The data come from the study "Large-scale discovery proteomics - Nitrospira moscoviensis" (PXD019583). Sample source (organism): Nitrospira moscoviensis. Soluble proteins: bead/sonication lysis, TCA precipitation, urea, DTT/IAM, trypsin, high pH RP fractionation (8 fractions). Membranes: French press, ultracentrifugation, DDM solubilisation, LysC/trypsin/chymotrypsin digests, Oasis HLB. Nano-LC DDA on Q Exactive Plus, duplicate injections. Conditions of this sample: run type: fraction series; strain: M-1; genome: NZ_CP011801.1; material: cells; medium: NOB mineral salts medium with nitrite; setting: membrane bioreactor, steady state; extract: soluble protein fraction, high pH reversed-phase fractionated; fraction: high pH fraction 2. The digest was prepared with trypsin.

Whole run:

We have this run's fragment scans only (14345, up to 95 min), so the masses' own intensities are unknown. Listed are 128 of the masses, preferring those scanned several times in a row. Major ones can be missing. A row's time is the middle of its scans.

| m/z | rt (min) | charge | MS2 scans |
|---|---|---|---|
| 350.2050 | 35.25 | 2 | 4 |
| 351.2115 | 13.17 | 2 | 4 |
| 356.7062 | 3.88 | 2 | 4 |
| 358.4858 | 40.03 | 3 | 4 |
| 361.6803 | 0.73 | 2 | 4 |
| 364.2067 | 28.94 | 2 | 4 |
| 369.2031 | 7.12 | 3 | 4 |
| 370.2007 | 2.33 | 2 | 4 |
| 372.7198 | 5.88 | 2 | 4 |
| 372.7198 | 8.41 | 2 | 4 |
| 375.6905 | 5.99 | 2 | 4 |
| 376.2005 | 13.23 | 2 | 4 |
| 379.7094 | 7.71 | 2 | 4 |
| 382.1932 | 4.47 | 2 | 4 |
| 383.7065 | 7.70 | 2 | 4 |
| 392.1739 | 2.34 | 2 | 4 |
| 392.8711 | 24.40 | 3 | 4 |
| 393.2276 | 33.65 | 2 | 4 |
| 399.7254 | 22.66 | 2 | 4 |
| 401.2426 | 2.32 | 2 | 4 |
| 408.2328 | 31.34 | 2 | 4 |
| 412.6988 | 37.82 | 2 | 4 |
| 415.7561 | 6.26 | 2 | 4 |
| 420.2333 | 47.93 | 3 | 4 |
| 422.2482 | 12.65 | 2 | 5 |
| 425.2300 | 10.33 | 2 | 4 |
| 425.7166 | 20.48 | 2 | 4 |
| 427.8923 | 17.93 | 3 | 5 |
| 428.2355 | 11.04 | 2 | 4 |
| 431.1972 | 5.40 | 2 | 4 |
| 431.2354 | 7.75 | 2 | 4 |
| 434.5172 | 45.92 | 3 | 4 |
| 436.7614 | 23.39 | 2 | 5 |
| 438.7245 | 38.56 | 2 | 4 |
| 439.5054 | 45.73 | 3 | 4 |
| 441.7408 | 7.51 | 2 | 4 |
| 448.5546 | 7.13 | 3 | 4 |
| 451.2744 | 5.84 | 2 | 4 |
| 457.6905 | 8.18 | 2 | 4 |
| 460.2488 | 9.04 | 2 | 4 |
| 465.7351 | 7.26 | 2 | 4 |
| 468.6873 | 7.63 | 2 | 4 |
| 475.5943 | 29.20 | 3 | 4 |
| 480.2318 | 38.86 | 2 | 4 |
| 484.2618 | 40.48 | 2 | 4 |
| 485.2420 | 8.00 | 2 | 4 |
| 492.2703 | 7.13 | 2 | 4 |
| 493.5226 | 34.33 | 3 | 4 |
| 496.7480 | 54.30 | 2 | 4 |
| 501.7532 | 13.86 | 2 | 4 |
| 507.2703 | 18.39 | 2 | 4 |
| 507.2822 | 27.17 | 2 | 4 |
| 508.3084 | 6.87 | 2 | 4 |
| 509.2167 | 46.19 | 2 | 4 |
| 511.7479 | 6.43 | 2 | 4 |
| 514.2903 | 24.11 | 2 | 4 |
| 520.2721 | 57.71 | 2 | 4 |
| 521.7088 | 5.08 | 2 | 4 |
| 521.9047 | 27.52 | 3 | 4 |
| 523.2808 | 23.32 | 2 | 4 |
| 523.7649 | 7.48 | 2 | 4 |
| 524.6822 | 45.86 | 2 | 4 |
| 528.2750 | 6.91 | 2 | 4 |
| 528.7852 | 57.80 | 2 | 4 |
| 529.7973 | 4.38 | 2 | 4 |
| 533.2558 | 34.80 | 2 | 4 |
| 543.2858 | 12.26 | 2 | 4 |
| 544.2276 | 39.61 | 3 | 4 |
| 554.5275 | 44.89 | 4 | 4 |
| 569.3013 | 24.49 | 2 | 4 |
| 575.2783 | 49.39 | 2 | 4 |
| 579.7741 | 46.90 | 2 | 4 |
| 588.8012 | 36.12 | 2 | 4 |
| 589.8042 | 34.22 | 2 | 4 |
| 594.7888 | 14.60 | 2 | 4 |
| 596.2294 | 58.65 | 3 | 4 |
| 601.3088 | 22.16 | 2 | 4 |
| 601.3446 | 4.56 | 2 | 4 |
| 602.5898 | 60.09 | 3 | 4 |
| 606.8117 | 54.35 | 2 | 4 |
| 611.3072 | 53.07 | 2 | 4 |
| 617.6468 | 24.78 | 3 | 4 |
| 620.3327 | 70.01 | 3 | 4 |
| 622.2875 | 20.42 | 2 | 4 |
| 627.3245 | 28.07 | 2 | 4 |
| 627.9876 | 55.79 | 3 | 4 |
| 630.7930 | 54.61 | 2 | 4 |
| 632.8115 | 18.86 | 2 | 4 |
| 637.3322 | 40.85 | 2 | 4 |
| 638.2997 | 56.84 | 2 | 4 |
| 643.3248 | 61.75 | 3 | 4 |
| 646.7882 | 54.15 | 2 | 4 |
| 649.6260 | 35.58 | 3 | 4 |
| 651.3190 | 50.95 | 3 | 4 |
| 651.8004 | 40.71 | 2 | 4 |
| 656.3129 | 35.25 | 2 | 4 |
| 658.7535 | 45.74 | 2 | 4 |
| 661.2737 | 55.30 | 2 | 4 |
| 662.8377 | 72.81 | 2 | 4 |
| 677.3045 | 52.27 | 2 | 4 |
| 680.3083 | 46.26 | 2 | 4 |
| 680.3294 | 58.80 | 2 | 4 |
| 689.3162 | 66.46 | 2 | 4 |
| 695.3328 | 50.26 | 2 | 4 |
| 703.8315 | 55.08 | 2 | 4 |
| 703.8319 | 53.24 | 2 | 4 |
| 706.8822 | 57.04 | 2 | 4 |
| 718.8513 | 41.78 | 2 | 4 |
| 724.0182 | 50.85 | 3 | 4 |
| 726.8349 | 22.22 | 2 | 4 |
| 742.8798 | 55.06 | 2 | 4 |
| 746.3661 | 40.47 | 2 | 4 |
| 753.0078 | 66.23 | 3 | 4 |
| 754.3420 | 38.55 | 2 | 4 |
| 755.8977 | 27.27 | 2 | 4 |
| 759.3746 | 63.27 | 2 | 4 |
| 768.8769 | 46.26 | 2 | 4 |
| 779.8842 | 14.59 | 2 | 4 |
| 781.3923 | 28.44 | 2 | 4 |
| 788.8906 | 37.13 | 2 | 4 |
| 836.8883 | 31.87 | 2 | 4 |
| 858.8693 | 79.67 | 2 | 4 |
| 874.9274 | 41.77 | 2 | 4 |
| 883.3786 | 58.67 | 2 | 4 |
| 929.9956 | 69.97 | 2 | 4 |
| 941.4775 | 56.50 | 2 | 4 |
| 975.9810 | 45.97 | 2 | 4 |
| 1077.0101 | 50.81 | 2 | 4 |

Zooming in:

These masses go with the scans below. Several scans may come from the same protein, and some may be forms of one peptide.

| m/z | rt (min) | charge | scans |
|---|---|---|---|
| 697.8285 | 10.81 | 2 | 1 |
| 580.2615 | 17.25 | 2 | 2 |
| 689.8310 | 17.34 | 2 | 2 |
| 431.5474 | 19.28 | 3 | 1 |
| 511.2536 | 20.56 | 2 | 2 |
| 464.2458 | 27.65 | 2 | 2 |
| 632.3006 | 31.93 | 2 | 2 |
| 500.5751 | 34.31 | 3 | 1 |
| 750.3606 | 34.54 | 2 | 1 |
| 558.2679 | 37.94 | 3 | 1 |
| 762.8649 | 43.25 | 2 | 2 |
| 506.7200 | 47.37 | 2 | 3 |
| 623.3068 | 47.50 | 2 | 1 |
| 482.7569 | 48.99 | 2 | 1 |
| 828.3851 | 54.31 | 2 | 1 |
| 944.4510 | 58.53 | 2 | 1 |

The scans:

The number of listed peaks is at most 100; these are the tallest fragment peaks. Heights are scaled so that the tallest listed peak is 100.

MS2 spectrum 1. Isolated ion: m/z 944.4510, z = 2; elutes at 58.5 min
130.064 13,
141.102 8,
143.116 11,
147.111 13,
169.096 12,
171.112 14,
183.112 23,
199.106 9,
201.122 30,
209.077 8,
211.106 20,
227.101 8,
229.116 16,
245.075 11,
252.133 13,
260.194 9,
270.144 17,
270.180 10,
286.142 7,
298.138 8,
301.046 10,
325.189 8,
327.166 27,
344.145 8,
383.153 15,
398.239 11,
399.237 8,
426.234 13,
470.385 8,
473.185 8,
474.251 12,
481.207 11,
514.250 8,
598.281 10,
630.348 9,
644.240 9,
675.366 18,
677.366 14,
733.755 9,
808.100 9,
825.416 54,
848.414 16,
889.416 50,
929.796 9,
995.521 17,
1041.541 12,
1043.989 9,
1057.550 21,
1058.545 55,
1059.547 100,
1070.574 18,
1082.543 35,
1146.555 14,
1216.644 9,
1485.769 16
Best hit: AVVEDEVSGLPEAAQM[Oxidation]AR, probability 90%
Source protein: Peptidase U62 (pmbA, A0A0K2GA68)
Peak labels: 143.116 -> a2, 171.112 -> b2, 270.180 -> b3, 514.250 -> b5, 825.416 -> y8-CH4SO, 889.416 -> y8, 995.521 -> y10-CH4SO, 1146.555 -> y11

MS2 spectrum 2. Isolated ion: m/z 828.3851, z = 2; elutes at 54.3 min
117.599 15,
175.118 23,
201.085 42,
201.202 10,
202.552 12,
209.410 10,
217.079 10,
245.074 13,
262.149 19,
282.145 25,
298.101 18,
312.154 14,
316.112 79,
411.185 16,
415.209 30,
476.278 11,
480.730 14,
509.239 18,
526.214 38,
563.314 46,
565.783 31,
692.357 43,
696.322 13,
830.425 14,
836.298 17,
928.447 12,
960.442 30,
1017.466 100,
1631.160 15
Best hit: [Gln->pyro-Glu]-QVAEDIGMHESTISR, probability 99%
Source protein: RNA polymerase, sigma-54 (Sigma N) factor (rpoN, A0A0K2G9L8)
Peak labels: 175.118 -> y1, 201.085 -> int AE, 217.079 -> int ES, 245.074 -> int ED, 262.149 -> y2, 282.145 -> b3, 298.101 -> int AED-H2O, 316.112 -> int AED, 411.185 -> b4, 415.209 -> y7^2+, 476.278 -> y4, 480.730 -> y8^2+, 509.239 -> y9^2+, 526.214 -> b5, 563.314 -> y5, 565.783 -> y10^2+, 692.357 -> y6, 696.322 -> b7, 960.442 -> y8, 1017.466 -> y9

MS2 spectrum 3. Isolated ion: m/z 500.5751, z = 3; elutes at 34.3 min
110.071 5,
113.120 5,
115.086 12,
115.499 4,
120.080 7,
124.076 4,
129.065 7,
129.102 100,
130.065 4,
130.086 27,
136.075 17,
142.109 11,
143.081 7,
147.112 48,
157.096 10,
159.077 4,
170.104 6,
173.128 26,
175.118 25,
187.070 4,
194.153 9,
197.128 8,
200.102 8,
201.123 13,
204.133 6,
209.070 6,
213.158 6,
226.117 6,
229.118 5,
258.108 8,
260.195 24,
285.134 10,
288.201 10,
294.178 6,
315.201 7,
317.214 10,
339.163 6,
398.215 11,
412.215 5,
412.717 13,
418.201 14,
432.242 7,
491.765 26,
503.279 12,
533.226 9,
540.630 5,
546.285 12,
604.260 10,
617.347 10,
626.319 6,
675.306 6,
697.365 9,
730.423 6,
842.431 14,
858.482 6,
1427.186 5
Best hit: FHLVEAQAADQDR, probability 99%
Source protein: Nucleoside triphosphate pyrophosphohydrolase (mazG, A0A0K2G994)
Peak labels: 110.071 -> imm H, 120.080 -> imm F, 175.118 -> y1, 258.108 -> y4-H2O^2+, 285.134 -> b2, 398.215 -> b3, 418.201 -> y3, 533.226 -> y4, 604.260 -> y5, 626.319 -> b5, 675.306 -> y6, 697.365 -> b6

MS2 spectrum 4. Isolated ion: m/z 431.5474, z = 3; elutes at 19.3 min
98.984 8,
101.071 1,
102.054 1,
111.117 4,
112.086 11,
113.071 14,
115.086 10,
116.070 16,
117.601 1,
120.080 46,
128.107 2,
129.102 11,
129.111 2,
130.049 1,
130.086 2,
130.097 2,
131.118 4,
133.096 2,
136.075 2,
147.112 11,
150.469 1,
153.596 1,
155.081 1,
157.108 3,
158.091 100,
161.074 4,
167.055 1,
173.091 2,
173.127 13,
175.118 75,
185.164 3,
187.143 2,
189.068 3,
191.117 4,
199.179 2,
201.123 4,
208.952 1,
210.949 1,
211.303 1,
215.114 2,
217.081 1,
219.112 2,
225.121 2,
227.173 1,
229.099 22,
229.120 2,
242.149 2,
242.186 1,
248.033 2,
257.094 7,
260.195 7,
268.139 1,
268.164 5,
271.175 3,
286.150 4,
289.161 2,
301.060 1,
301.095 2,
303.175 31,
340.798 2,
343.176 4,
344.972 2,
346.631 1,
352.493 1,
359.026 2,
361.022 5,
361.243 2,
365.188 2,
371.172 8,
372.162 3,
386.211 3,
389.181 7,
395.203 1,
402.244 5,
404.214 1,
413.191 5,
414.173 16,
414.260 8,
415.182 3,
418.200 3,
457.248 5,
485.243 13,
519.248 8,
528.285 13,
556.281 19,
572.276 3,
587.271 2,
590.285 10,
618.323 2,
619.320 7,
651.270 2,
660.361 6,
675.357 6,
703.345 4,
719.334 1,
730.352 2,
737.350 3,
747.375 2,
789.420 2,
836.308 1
Best hit: RGEAAAFATDQR, probability 99%
Source protein: Peptidase U62 (pmbA, A0A0K2GA68)
Peak labels: 101.071 -> imm Q, 102.054 -> imm E, 112.086 -> imm R-NH3, 120.080 -> imm F, 129.111 -> a1, 155.081 -> int AT-H2O, 157.108 -> y1-H2O, 158.091 -> y1-NH3, 173.091 -> int AT, 175.118 -> y1, 191.117 -> int AF-CO, 217.081 -> int TD, 219.112 -> int AF, 286.150 -> y2-NH3, 303.175 -> y2, 418.200 -> y3, 457.248 -> a5, 485.243 -> b5, 519.248 -> y4, 528.285 -> a6, 556.281 -> b6, 572.276 -> y5-H2O, 590.285 -> y5, 675.357 -> a7, 703.345 -> b7, 719.334 -> y6-H2O, 737.350 -> y6

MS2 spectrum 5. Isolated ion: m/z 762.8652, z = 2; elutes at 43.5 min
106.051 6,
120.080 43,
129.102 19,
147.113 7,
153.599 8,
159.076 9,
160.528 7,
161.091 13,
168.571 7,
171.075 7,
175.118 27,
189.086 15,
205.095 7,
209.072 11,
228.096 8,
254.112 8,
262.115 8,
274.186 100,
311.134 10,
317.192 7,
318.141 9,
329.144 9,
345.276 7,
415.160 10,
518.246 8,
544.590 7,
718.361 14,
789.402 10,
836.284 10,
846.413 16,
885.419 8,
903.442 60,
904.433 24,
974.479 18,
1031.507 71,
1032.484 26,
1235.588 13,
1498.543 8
Best hit: TSTGFGAGGATVEDVR, probability 99%
Source protein: Deoxyribose-phosphate aldolase (deoC, A0A0K2GE71)
Peak labels: 120.080 -> imm F, 159.076 -> int TG, 161.091 -> a2, 171.075 -> b2-H2O, 175.118 -> y1, 189.086 -> b2, 205.095 -> int GF, 262.115 -> int GFG, 274.186 -> y2, 329.144 -> b4-H2O, 518.246 -> y4, 718.361 -> y6, 789.402 -> y7, 846.413 -> y8, 885.419 -> y9-H2O, 903.442 -> y9, 974.479 -> y10, 1031.507 -> y11, 1235.588 -> y13

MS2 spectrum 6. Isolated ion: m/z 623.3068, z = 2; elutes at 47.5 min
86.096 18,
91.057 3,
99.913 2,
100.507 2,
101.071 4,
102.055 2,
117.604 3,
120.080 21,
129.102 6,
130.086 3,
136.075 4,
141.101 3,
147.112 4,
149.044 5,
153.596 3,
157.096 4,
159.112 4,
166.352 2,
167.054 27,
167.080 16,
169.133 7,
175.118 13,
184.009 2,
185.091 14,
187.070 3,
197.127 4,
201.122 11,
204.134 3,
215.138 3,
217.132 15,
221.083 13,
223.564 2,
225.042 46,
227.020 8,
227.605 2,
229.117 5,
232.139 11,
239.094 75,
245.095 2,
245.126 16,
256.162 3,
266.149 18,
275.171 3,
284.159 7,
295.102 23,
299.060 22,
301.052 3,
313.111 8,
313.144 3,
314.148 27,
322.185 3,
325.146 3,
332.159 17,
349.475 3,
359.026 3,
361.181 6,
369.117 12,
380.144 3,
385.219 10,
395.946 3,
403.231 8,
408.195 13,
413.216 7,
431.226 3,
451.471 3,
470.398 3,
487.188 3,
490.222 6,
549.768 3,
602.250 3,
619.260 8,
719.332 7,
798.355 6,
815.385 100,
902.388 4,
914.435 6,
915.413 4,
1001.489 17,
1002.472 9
Best hit: FPSVPVEEEGR, probability 99%
Source protein: DUF1722 domain-containing protein (NITMOv2_0145, A0A0K2G6M9)
Peak labels: 102.055 -> imm E, 120.080 -> imm F, 175.118 -> y1, 217.132 -> a2, 232.139 -> y2, 245.126 -> b2, 266.149 -> int PSV-H2O, 284.159 -> int PSV, 314.148 -> b3-H2O, 332.159 -> b3, 361.181 -> y3, 403.231 -> a4, 408.195 -> y7^2+, 413.216 -> b4-H2O, 431.226 -> b4, 490.222 -> y4, 549.768 -> y10^2+, 619.260 -> y5, 798.355 -> y7-NH3, 815.385 -> y7, 1001.489 -> y9

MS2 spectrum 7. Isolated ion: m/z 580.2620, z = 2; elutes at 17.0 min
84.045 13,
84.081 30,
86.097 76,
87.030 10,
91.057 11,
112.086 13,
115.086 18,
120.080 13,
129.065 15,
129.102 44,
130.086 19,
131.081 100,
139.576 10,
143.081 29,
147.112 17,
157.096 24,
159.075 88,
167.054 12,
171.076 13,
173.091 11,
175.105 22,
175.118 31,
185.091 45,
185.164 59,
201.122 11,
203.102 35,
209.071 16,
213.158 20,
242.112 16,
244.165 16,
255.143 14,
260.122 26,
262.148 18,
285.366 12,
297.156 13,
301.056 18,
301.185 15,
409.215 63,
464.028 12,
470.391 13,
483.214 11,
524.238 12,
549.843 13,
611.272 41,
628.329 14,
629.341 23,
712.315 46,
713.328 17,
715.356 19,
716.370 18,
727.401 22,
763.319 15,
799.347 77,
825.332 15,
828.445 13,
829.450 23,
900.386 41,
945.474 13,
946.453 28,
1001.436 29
Best hit: SATTSTSDFSR, probability 99%
Source protein: Peptidase U62 (pmbA, A0A0K2GA68)
Peak labels: 112.086 -> imm R-NH3, 120.080 -> imm F, 131.081 -> a2, 159.075 -> b2, 175.118 -> y1, 242.112 -> b3-H2O, 260.122 -> b3, 262.148 -> y2, 409.215 -> y3, 524.238 -> y4, 611.272 -> y5, 712.315 -> y6, 799.347 -> y7, 900.386 -> y8, 1001.436 -> y9

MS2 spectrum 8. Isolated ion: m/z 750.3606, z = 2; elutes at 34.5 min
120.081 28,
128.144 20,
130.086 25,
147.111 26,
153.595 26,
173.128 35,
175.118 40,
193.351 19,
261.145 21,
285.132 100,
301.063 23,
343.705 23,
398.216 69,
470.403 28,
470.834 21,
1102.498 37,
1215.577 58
The same neutral mass as scan 3, in a different charge state and at about the same time. Shared peaks include scan 3's b2, b3 and y1.
Best hit: FHLVEAQAADQDR, probability 90%
Source protein: Nucleoside triphosphate pyrophosphohydrolase (mazG, A0A0K2G994)
Peak labels: 120.081 -> imm F, 175.118 -> y1, 285.132 -> b2, 398.216 -> b3, 1102.498 -> y10, 1215.577 -> y11

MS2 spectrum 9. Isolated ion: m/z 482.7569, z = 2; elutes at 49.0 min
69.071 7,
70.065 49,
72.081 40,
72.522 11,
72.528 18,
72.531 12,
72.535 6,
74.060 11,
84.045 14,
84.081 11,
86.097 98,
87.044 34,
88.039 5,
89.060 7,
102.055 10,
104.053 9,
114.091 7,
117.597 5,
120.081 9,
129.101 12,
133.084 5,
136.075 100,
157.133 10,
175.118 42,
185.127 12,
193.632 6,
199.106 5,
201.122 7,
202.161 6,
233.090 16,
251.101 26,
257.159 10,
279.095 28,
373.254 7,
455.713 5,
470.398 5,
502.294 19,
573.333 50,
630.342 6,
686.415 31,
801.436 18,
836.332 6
Best hit: YDIAEVVR, probability 99%
Source protein: Deoxyribose-phosphate aldolase (deoC, A0A0K2GE71)
Peak labels: 72.081 -> imm V, 84.045 -> imm E-H2O, 86.097 -> imm L/I, 88.039 -> imm D, 102.055 -> imm E, 136.075 -> imm Y, 157.133 -> int IA-CO, 175.118 -> y1, 185.127 -> int IA, 251.101 -> a2, 257.159 -> y2-NH3, 279.095 -> b2, 373.254 -> y3, 502.294 -> y4, 573.333 -> y5, 686.415 -> y6, 801.436 -> y7

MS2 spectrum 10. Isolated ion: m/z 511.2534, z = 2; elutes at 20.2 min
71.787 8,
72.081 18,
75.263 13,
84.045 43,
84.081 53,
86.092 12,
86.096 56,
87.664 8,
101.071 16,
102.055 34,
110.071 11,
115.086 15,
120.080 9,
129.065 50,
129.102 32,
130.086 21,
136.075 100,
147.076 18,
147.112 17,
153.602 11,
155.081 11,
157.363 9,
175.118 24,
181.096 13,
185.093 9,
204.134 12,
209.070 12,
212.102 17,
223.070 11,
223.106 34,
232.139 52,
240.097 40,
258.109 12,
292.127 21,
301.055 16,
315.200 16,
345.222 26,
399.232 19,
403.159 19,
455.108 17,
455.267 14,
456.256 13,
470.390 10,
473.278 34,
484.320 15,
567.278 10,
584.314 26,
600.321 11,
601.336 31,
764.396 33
Best hit: EQYQQLGR, probability 99%
Source protein: DUF1722 domain-containing protein (NITMOv2_0145, A0A0K2G6M9)
Peak labels: 84.045 -> imm E-H2O, 86.096 -> imm L/I, 101.071 -> imm Q, 102.055 -> a1, 136.075 -> imm Y, 175.118 -> y1, 232.139 -> y2, 240.097 -> b2-H2O, 258.109 -> b2, 292.127 -> int QY, 345.222 -> y3, 403.159 -> b3-H2O, 455.267 -> y4-H2O, 456.256 -> y4-NH3, 473.278 -> y4, 584.314 -> y5-NH3, 601.336 -> y5, 764.396 -> y6

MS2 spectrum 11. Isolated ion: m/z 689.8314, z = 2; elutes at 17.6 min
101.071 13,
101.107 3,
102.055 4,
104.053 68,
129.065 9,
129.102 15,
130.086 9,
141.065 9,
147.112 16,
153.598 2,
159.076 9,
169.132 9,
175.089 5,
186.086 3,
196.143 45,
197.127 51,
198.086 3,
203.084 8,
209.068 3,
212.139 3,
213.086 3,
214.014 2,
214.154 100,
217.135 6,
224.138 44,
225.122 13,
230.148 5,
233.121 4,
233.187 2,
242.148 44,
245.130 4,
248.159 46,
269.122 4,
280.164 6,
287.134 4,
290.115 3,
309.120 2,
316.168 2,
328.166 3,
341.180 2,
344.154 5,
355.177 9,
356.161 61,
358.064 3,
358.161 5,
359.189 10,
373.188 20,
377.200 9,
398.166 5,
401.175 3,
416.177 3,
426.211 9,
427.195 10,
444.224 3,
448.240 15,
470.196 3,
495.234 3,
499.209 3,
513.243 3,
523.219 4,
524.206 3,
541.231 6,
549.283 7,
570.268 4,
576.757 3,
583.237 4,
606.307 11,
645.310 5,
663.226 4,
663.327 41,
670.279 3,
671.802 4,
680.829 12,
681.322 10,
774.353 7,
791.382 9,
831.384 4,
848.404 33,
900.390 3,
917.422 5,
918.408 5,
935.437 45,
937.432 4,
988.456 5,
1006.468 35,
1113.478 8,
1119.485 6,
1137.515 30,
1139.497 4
Best hit: QLMASGQGGTAETK, probability 99%
Source protein: RNA polymerase, sigma-54 (Sigma N) factor (rpoN, A0A0K2G9L8)
Peak labels: 101.071 -> a1, 101.107 -> imm K, 102.055 -> imm E, 104.053 -> imm M, 129.102 -> y1-H2O, 130.086 -> y1-NH3, 141.065 -> int AS-H2O, 147.112 -> y1, 159.076 -> int AS, 175.089 -> int MA-CO, 186.086 -> int GQ, 203.084 -> int MA, 214.154 -> a2, 217.135 -> int LM-CO, 224.138 -> b2-H2O, 225.122 -> b2-NH3, 230.148 -> y2-H2O, 242.148 -> b2, 245.130 -> int LM, 248.159 -> y2, 287.134 -> int GGTA, 290.115 -> int MAS, 316.168 -> int LMA, 344.154 -> int ASGQ, 355.177 -> b3-H2O, 356.161 -> b3-NH3, 359.189 -> y3-H2O, 373.188 -> b3, 377.200 -> y3, 426.211 -> b4-H2O, 427.195 -> b4-NH3, 444.224 -> b4, 448.240 -> y4, 513.243 -> b5-H2O, 549.283 -> y5, 570.268 -> b6-H2O, 606.307 -> y6, 645.310 -> y7-H2O, 663.327 -> y7, 680.829 -> prec-H2O^2+, 681.322 -> prec-NH3^2+, 774.353 -> y8-NH3, 791.382 -> y8, 831.384 -> y9-NH3, 848.404 -> y9, 917.422 -> y10-H2O, 918.408 -> y10-NH3, 935.437 -> y10, 988.456 -> y11-H2O, 1006.468 -> y11, 1137.515 -> y12

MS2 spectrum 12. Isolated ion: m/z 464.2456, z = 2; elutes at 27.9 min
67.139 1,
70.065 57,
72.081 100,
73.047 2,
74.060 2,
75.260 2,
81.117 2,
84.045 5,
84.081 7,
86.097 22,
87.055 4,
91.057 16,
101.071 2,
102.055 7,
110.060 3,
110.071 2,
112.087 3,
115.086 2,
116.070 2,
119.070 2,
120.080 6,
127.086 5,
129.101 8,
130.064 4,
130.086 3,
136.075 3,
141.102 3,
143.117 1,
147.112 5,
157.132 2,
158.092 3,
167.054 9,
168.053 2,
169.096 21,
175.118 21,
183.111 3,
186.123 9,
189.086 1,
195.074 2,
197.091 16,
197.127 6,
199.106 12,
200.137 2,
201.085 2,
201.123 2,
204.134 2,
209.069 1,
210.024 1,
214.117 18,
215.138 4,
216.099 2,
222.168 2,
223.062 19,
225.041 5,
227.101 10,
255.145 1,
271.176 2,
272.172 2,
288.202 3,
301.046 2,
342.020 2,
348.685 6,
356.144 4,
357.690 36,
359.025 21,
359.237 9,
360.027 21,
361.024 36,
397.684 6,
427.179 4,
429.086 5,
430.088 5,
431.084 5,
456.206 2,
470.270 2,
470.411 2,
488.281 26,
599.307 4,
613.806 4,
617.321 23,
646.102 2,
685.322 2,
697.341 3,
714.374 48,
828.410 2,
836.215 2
Best hit: VNPEEALR, probability 99%
Source protein: Nucleoside triphosphate pyrophosphohydrolase (mazG, A0A0K2G994)
Peak labels: 70.065 -> imm P, 72.081 -> imm V, 84.045 -> imm E-H2O, 86.097 -> imm L/I, 87.055 -> imm N, 102.055 -> imm E, 112.087 -> imm R-NH3, 158.092 -> y1-NH3, 175.118 -> y1, 186.123 -> a2, 197.091 -> b2-NH3, 199.106 -> int PE-CO, 201.085 -> int EA, 214.117 -> b2, 227.101 -> int PE, 271.176 -> y2-NH3, 288.202 -> y2, 348.685 -> y6-H2O^2+, 356.144 -> int PEE, 357.690 -> y6^2+, 359.237 -> y3, 427.179 -> int PEEA, 470.270 -> y4-H2O, 488.281 -> y4, 599.307 -> y5-H2O, 617.321 -> y5, 697.341 -> y6-NH3, 714.374 -> y6, 828.410 -> y7

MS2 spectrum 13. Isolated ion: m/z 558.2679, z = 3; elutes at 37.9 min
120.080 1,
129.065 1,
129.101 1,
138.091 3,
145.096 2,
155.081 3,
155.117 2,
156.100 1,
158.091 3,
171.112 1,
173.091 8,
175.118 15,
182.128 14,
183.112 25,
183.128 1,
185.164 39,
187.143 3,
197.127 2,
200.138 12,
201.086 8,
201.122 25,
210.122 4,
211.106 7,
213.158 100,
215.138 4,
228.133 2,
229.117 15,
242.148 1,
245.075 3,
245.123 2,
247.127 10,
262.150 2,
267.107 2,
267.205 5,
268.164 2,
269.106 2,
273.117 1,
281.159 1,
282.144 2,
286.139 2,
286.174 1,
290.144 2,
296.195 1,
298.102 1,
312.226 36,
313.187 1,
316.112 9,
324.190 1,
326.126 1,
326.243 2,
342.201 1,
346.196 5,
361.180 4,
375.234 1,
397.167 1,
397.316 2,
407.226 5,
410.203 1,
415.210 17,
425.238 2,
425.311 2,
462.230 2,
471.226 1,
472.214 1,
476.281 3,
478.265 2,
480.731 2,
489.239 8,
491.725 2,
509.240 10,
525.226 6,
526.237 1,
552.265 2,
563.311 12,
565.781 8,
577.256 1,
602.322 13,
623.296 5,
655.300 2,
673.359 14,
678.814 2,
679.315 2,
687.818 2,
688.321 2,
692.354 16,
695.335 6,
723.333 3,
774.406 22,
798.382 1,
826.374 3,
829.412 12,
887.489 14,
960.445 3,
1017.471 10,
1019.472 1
Relative to scan 2, the neutral mass is about 17.03 Da heavier. Shared peaks include that scan's y5, y6, y7^2+, y8, y8^2+, y9, y9^2+ and y10^2+.
Best hit: QVAEDIGMHESTISR, probability 99%
Source protein: RNA polymerase, sigma-54 (Sigma N) factor (rpoN, A0A0K2G9L8)
Peak labels: 158.091 -> y1-NH3, 175.118 -> y1, 200.138 -> a2, 210.122 -> b2-H2O, 211.106 -> b2-NH3, 228.133 -> b2, 245.123 -> y2-NH3, 262.150 -> y2, 281.159 -> b3-H2O, 282.144 -> b3-NH3, 286.139 -> int DIG, 298.102 -> int AED-H2O, 316.112 -> int AED, 326.126 -> int GMH, 375.234 -> y3, 410.203 -> b4-H2O, 415.210 -> y7^2+, 472.214 -> y8-NH3^2+, 476.281 -> y4, 480.731 -> y8^2+, 509.240 -> y9^2+, 525.226 -> b5-H2O, 552.265 -> prec-H2O^3+, 563.311 -> y5, 565.781 -> y10^2+, 623.296 -> y11^2+, 678.814 -> y12-H2O^2+, 679.315 -> y12-H2O^2+ 13C, 687.818 -> y12^2+, 688.321 -> y12^2+ 13C, 692.354 -> y6, 695.335 -> b7-H2O, 723.333 -> y13^2+, 826.374 -> b8-H2O, 829.412 -> y7, 960.445 -> y8, 1017.471 -> y9

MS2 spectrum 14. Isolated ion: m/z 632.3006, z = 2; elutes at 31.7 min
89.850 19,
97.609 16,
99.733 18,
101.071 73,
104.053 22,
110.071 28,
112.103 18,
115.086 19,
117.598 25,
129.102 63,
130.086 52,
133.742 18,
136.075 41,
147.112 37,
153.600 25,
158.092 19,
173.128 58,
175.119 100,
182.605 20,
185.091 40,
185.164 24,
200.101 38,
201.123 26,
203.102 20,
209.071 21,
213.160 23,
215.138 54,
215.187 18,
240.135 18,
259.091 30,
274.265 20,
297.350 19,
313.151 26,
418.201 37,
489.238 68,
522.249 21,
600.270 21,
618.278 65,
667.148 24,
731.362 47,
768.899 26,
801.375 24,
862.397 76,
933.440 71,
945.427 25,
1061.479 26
Best hit: TTQAMLEAGADR, probability 99%
Source protein: Deoxyribose-phosphate aldolase (deoC, A0A0K2GE71)
Peak labels: 101.071 -> imm Q, 104.053 -> imm M, 158.092 -> y1-NH3, 175.119 -> y1, 185.091 -> b2-H2O, 200.101 -> int QA, 203.102 -> b2, 313.151 -> b3-H2O, 418.201 -> y4, 489.238 -> y5, 522.249 -> y10-H2O^2+, 600.270 -> y6-H2O, 618.278 -> y6, 731.362 -> y7, 862.397 -> y8, 933.440 -> y9

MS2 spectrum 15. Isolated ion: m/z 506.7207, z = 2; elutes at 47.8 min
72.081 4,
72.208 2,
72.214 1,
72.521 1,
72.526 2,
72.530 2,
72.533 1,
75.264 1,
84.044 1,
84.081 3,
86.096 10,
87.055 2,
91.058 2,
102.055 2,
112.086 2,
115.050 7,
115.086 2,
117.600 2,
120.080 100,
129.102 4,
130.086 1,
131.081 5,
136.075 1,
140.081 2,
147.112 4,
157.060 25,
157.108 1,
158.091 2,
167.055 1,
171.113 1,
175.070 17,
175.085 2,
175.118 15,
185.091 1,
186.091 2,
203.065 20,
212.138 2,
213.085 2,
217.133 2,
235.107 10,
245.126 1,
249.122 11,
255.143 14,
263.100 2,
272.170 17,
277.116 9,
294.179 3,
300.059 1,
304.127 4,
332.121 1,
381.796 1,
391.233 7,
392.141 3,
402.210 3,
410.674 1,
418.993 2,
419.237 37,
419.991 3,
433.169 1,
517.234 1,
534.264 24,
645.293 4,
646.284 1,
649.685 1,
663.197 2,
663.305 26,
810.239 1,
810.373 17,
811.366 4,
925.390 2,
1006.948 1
Best hit: SDFEDFPR, probability 99%
Source protein: Putative Universal stress protein (NITMOv2_1043, A0A0K2G9E5)
Peak labels: 84.044 -> imm E-H2O, 102.055 -> imm E, 112.086 -> imm R-NH3, 120.080 -> imm F, 157.108 -> y1-H2O, 158.091 -> y1-NH3, 175.070 -> a2, 175.118 -> y1, 203.065 -> b2, 217.133 -> int FP-CO, 235.107 -> int DF-CO, 245.126 -> int FP, 249.122 -> int FE-CO, 255.143 -> y2-NH3, 263.100 -> int DF, 272.170 -> y2, 277.116 -> int FE, 332.121 -> b3-H2O, 392.141 -> int DFE, 402.210 -> y3-NH3, 419.237 -> y3, 517.234 -> y4-NH3, 534.264 -> y4, 645.293 -> y5-H2O, 646.284 -> y5-NH3, 663.305 -> y5, 810.373 -> y6, 925.390 -> y7

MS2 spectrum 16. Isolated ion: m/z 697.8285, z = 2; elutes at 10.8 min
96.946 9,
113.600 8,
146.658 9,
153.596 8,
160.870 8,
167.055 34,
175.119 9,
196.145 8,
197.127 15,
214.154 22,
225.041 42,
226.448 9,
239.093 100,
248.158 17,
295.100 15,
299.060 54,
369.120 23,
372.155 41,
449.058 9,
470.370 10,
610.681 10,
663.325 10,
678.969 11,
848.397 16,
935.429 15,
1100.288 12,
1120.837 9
Against scan 11, this peptide measures about 15.99 Da heavier. Recurring here: that scan's y2, y7, y9 and y10.
Best hit: QLM[Oxidation]ASGQGGTAETK, probability 90%
Source protein: RNA polymerase, sigma-54 (Sigma N) factor (rpoN, A0A0K2G9L8)
Peak labels: 214.154 -> a2, 248.158 -> y2, 372.155 -> b3-NH3, 663.325 -> y7, 848.397 -> y9, 935.429 -> y10

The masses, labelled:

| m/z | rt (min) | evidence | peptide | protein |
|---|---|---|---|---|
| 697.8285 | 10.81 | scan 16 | QLM[Oxidation]ASGQGGTAETK | rpoN |
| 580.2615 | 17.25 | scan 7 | SATTSTSDFSR | pmbA |
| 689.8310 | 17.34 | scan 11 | QLMASGQGGTAETK | rpoN |
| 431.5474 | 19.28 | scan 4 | RGEAAAFATDQR | pmbA |
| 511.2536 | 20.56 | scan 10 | EQYQQLGR | DUF1722 domain-containing protein (A0A0K2G6M9) |
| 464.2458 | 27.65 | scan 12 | VNPEEALR | mazG |
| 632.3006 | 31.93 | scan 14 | TTQAMLEAGADR | deoC |
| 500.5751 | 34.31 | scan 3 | FHLVEAQAADQDR | mazG |
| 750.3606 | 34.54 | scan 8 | FHLVEAQAADQDR | mazG |
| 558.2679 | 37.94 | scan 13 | QVAEDIGMHESTISR | rpoN |
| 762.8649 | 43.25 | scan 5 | TSTGFGAGGATVEDVR | deoC |
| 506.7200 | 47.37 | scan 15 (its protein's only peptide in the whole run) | SDFEDFPR | Putative Universal stress protein (A0A0K2G9E5) (rests on one peptide) |
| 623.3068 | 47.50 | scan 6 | FPSVPVEEEGR | DUF1722 domain-containing protein (A0A0K2G6M9) |
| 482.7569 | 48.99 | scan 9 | YDIAEVVR | deoC |
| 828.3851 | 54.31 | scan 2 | [Gln->pyro-Glu]-QVAEDIGMHESTISR | rpoN |
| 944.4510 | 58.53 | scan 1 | AVVEDEVSGLPEAAQM[Oxidation]AR | pmbA |

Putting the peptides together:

- Scans 1, 4 and 7: 3 peptides of Peptidase U62 (pmbA, A0A0K2GA68). These scans cover residues 76-86, 102-119 and 143-154 of its 461 residues.
- Scans 2, 11, 13 and 16: 2 peptides of RNA polymerase, sigma-54 (Sigma N) factor (rpoN, A0A0K2G9L8). These scans cover residues 326-339 and 392-406 of its 502 residues.
- Scans 3, 8 and 12: 2 peptides of Nucleoside triphosphate pyrophosphohydrolase (mazG, A0A0K2G994). These scans cover residues 227-234 and 244-256 of its 298 residues.
- Scans 5, 9 and 14: 3 peptides of Deoxyribose-phosphate aldolase (deoC, A0A0K2GE71). These scans cover residues 110-117, 155-170 and 193-204 of its 224 residues.
- Scans 6 and 10: 2 peptides of DUF1722 domain-containing protein (NITMOv2_0145, A0A0K2G6M9). These scans cover residues 150-160 and 210-217 of its 326 residues.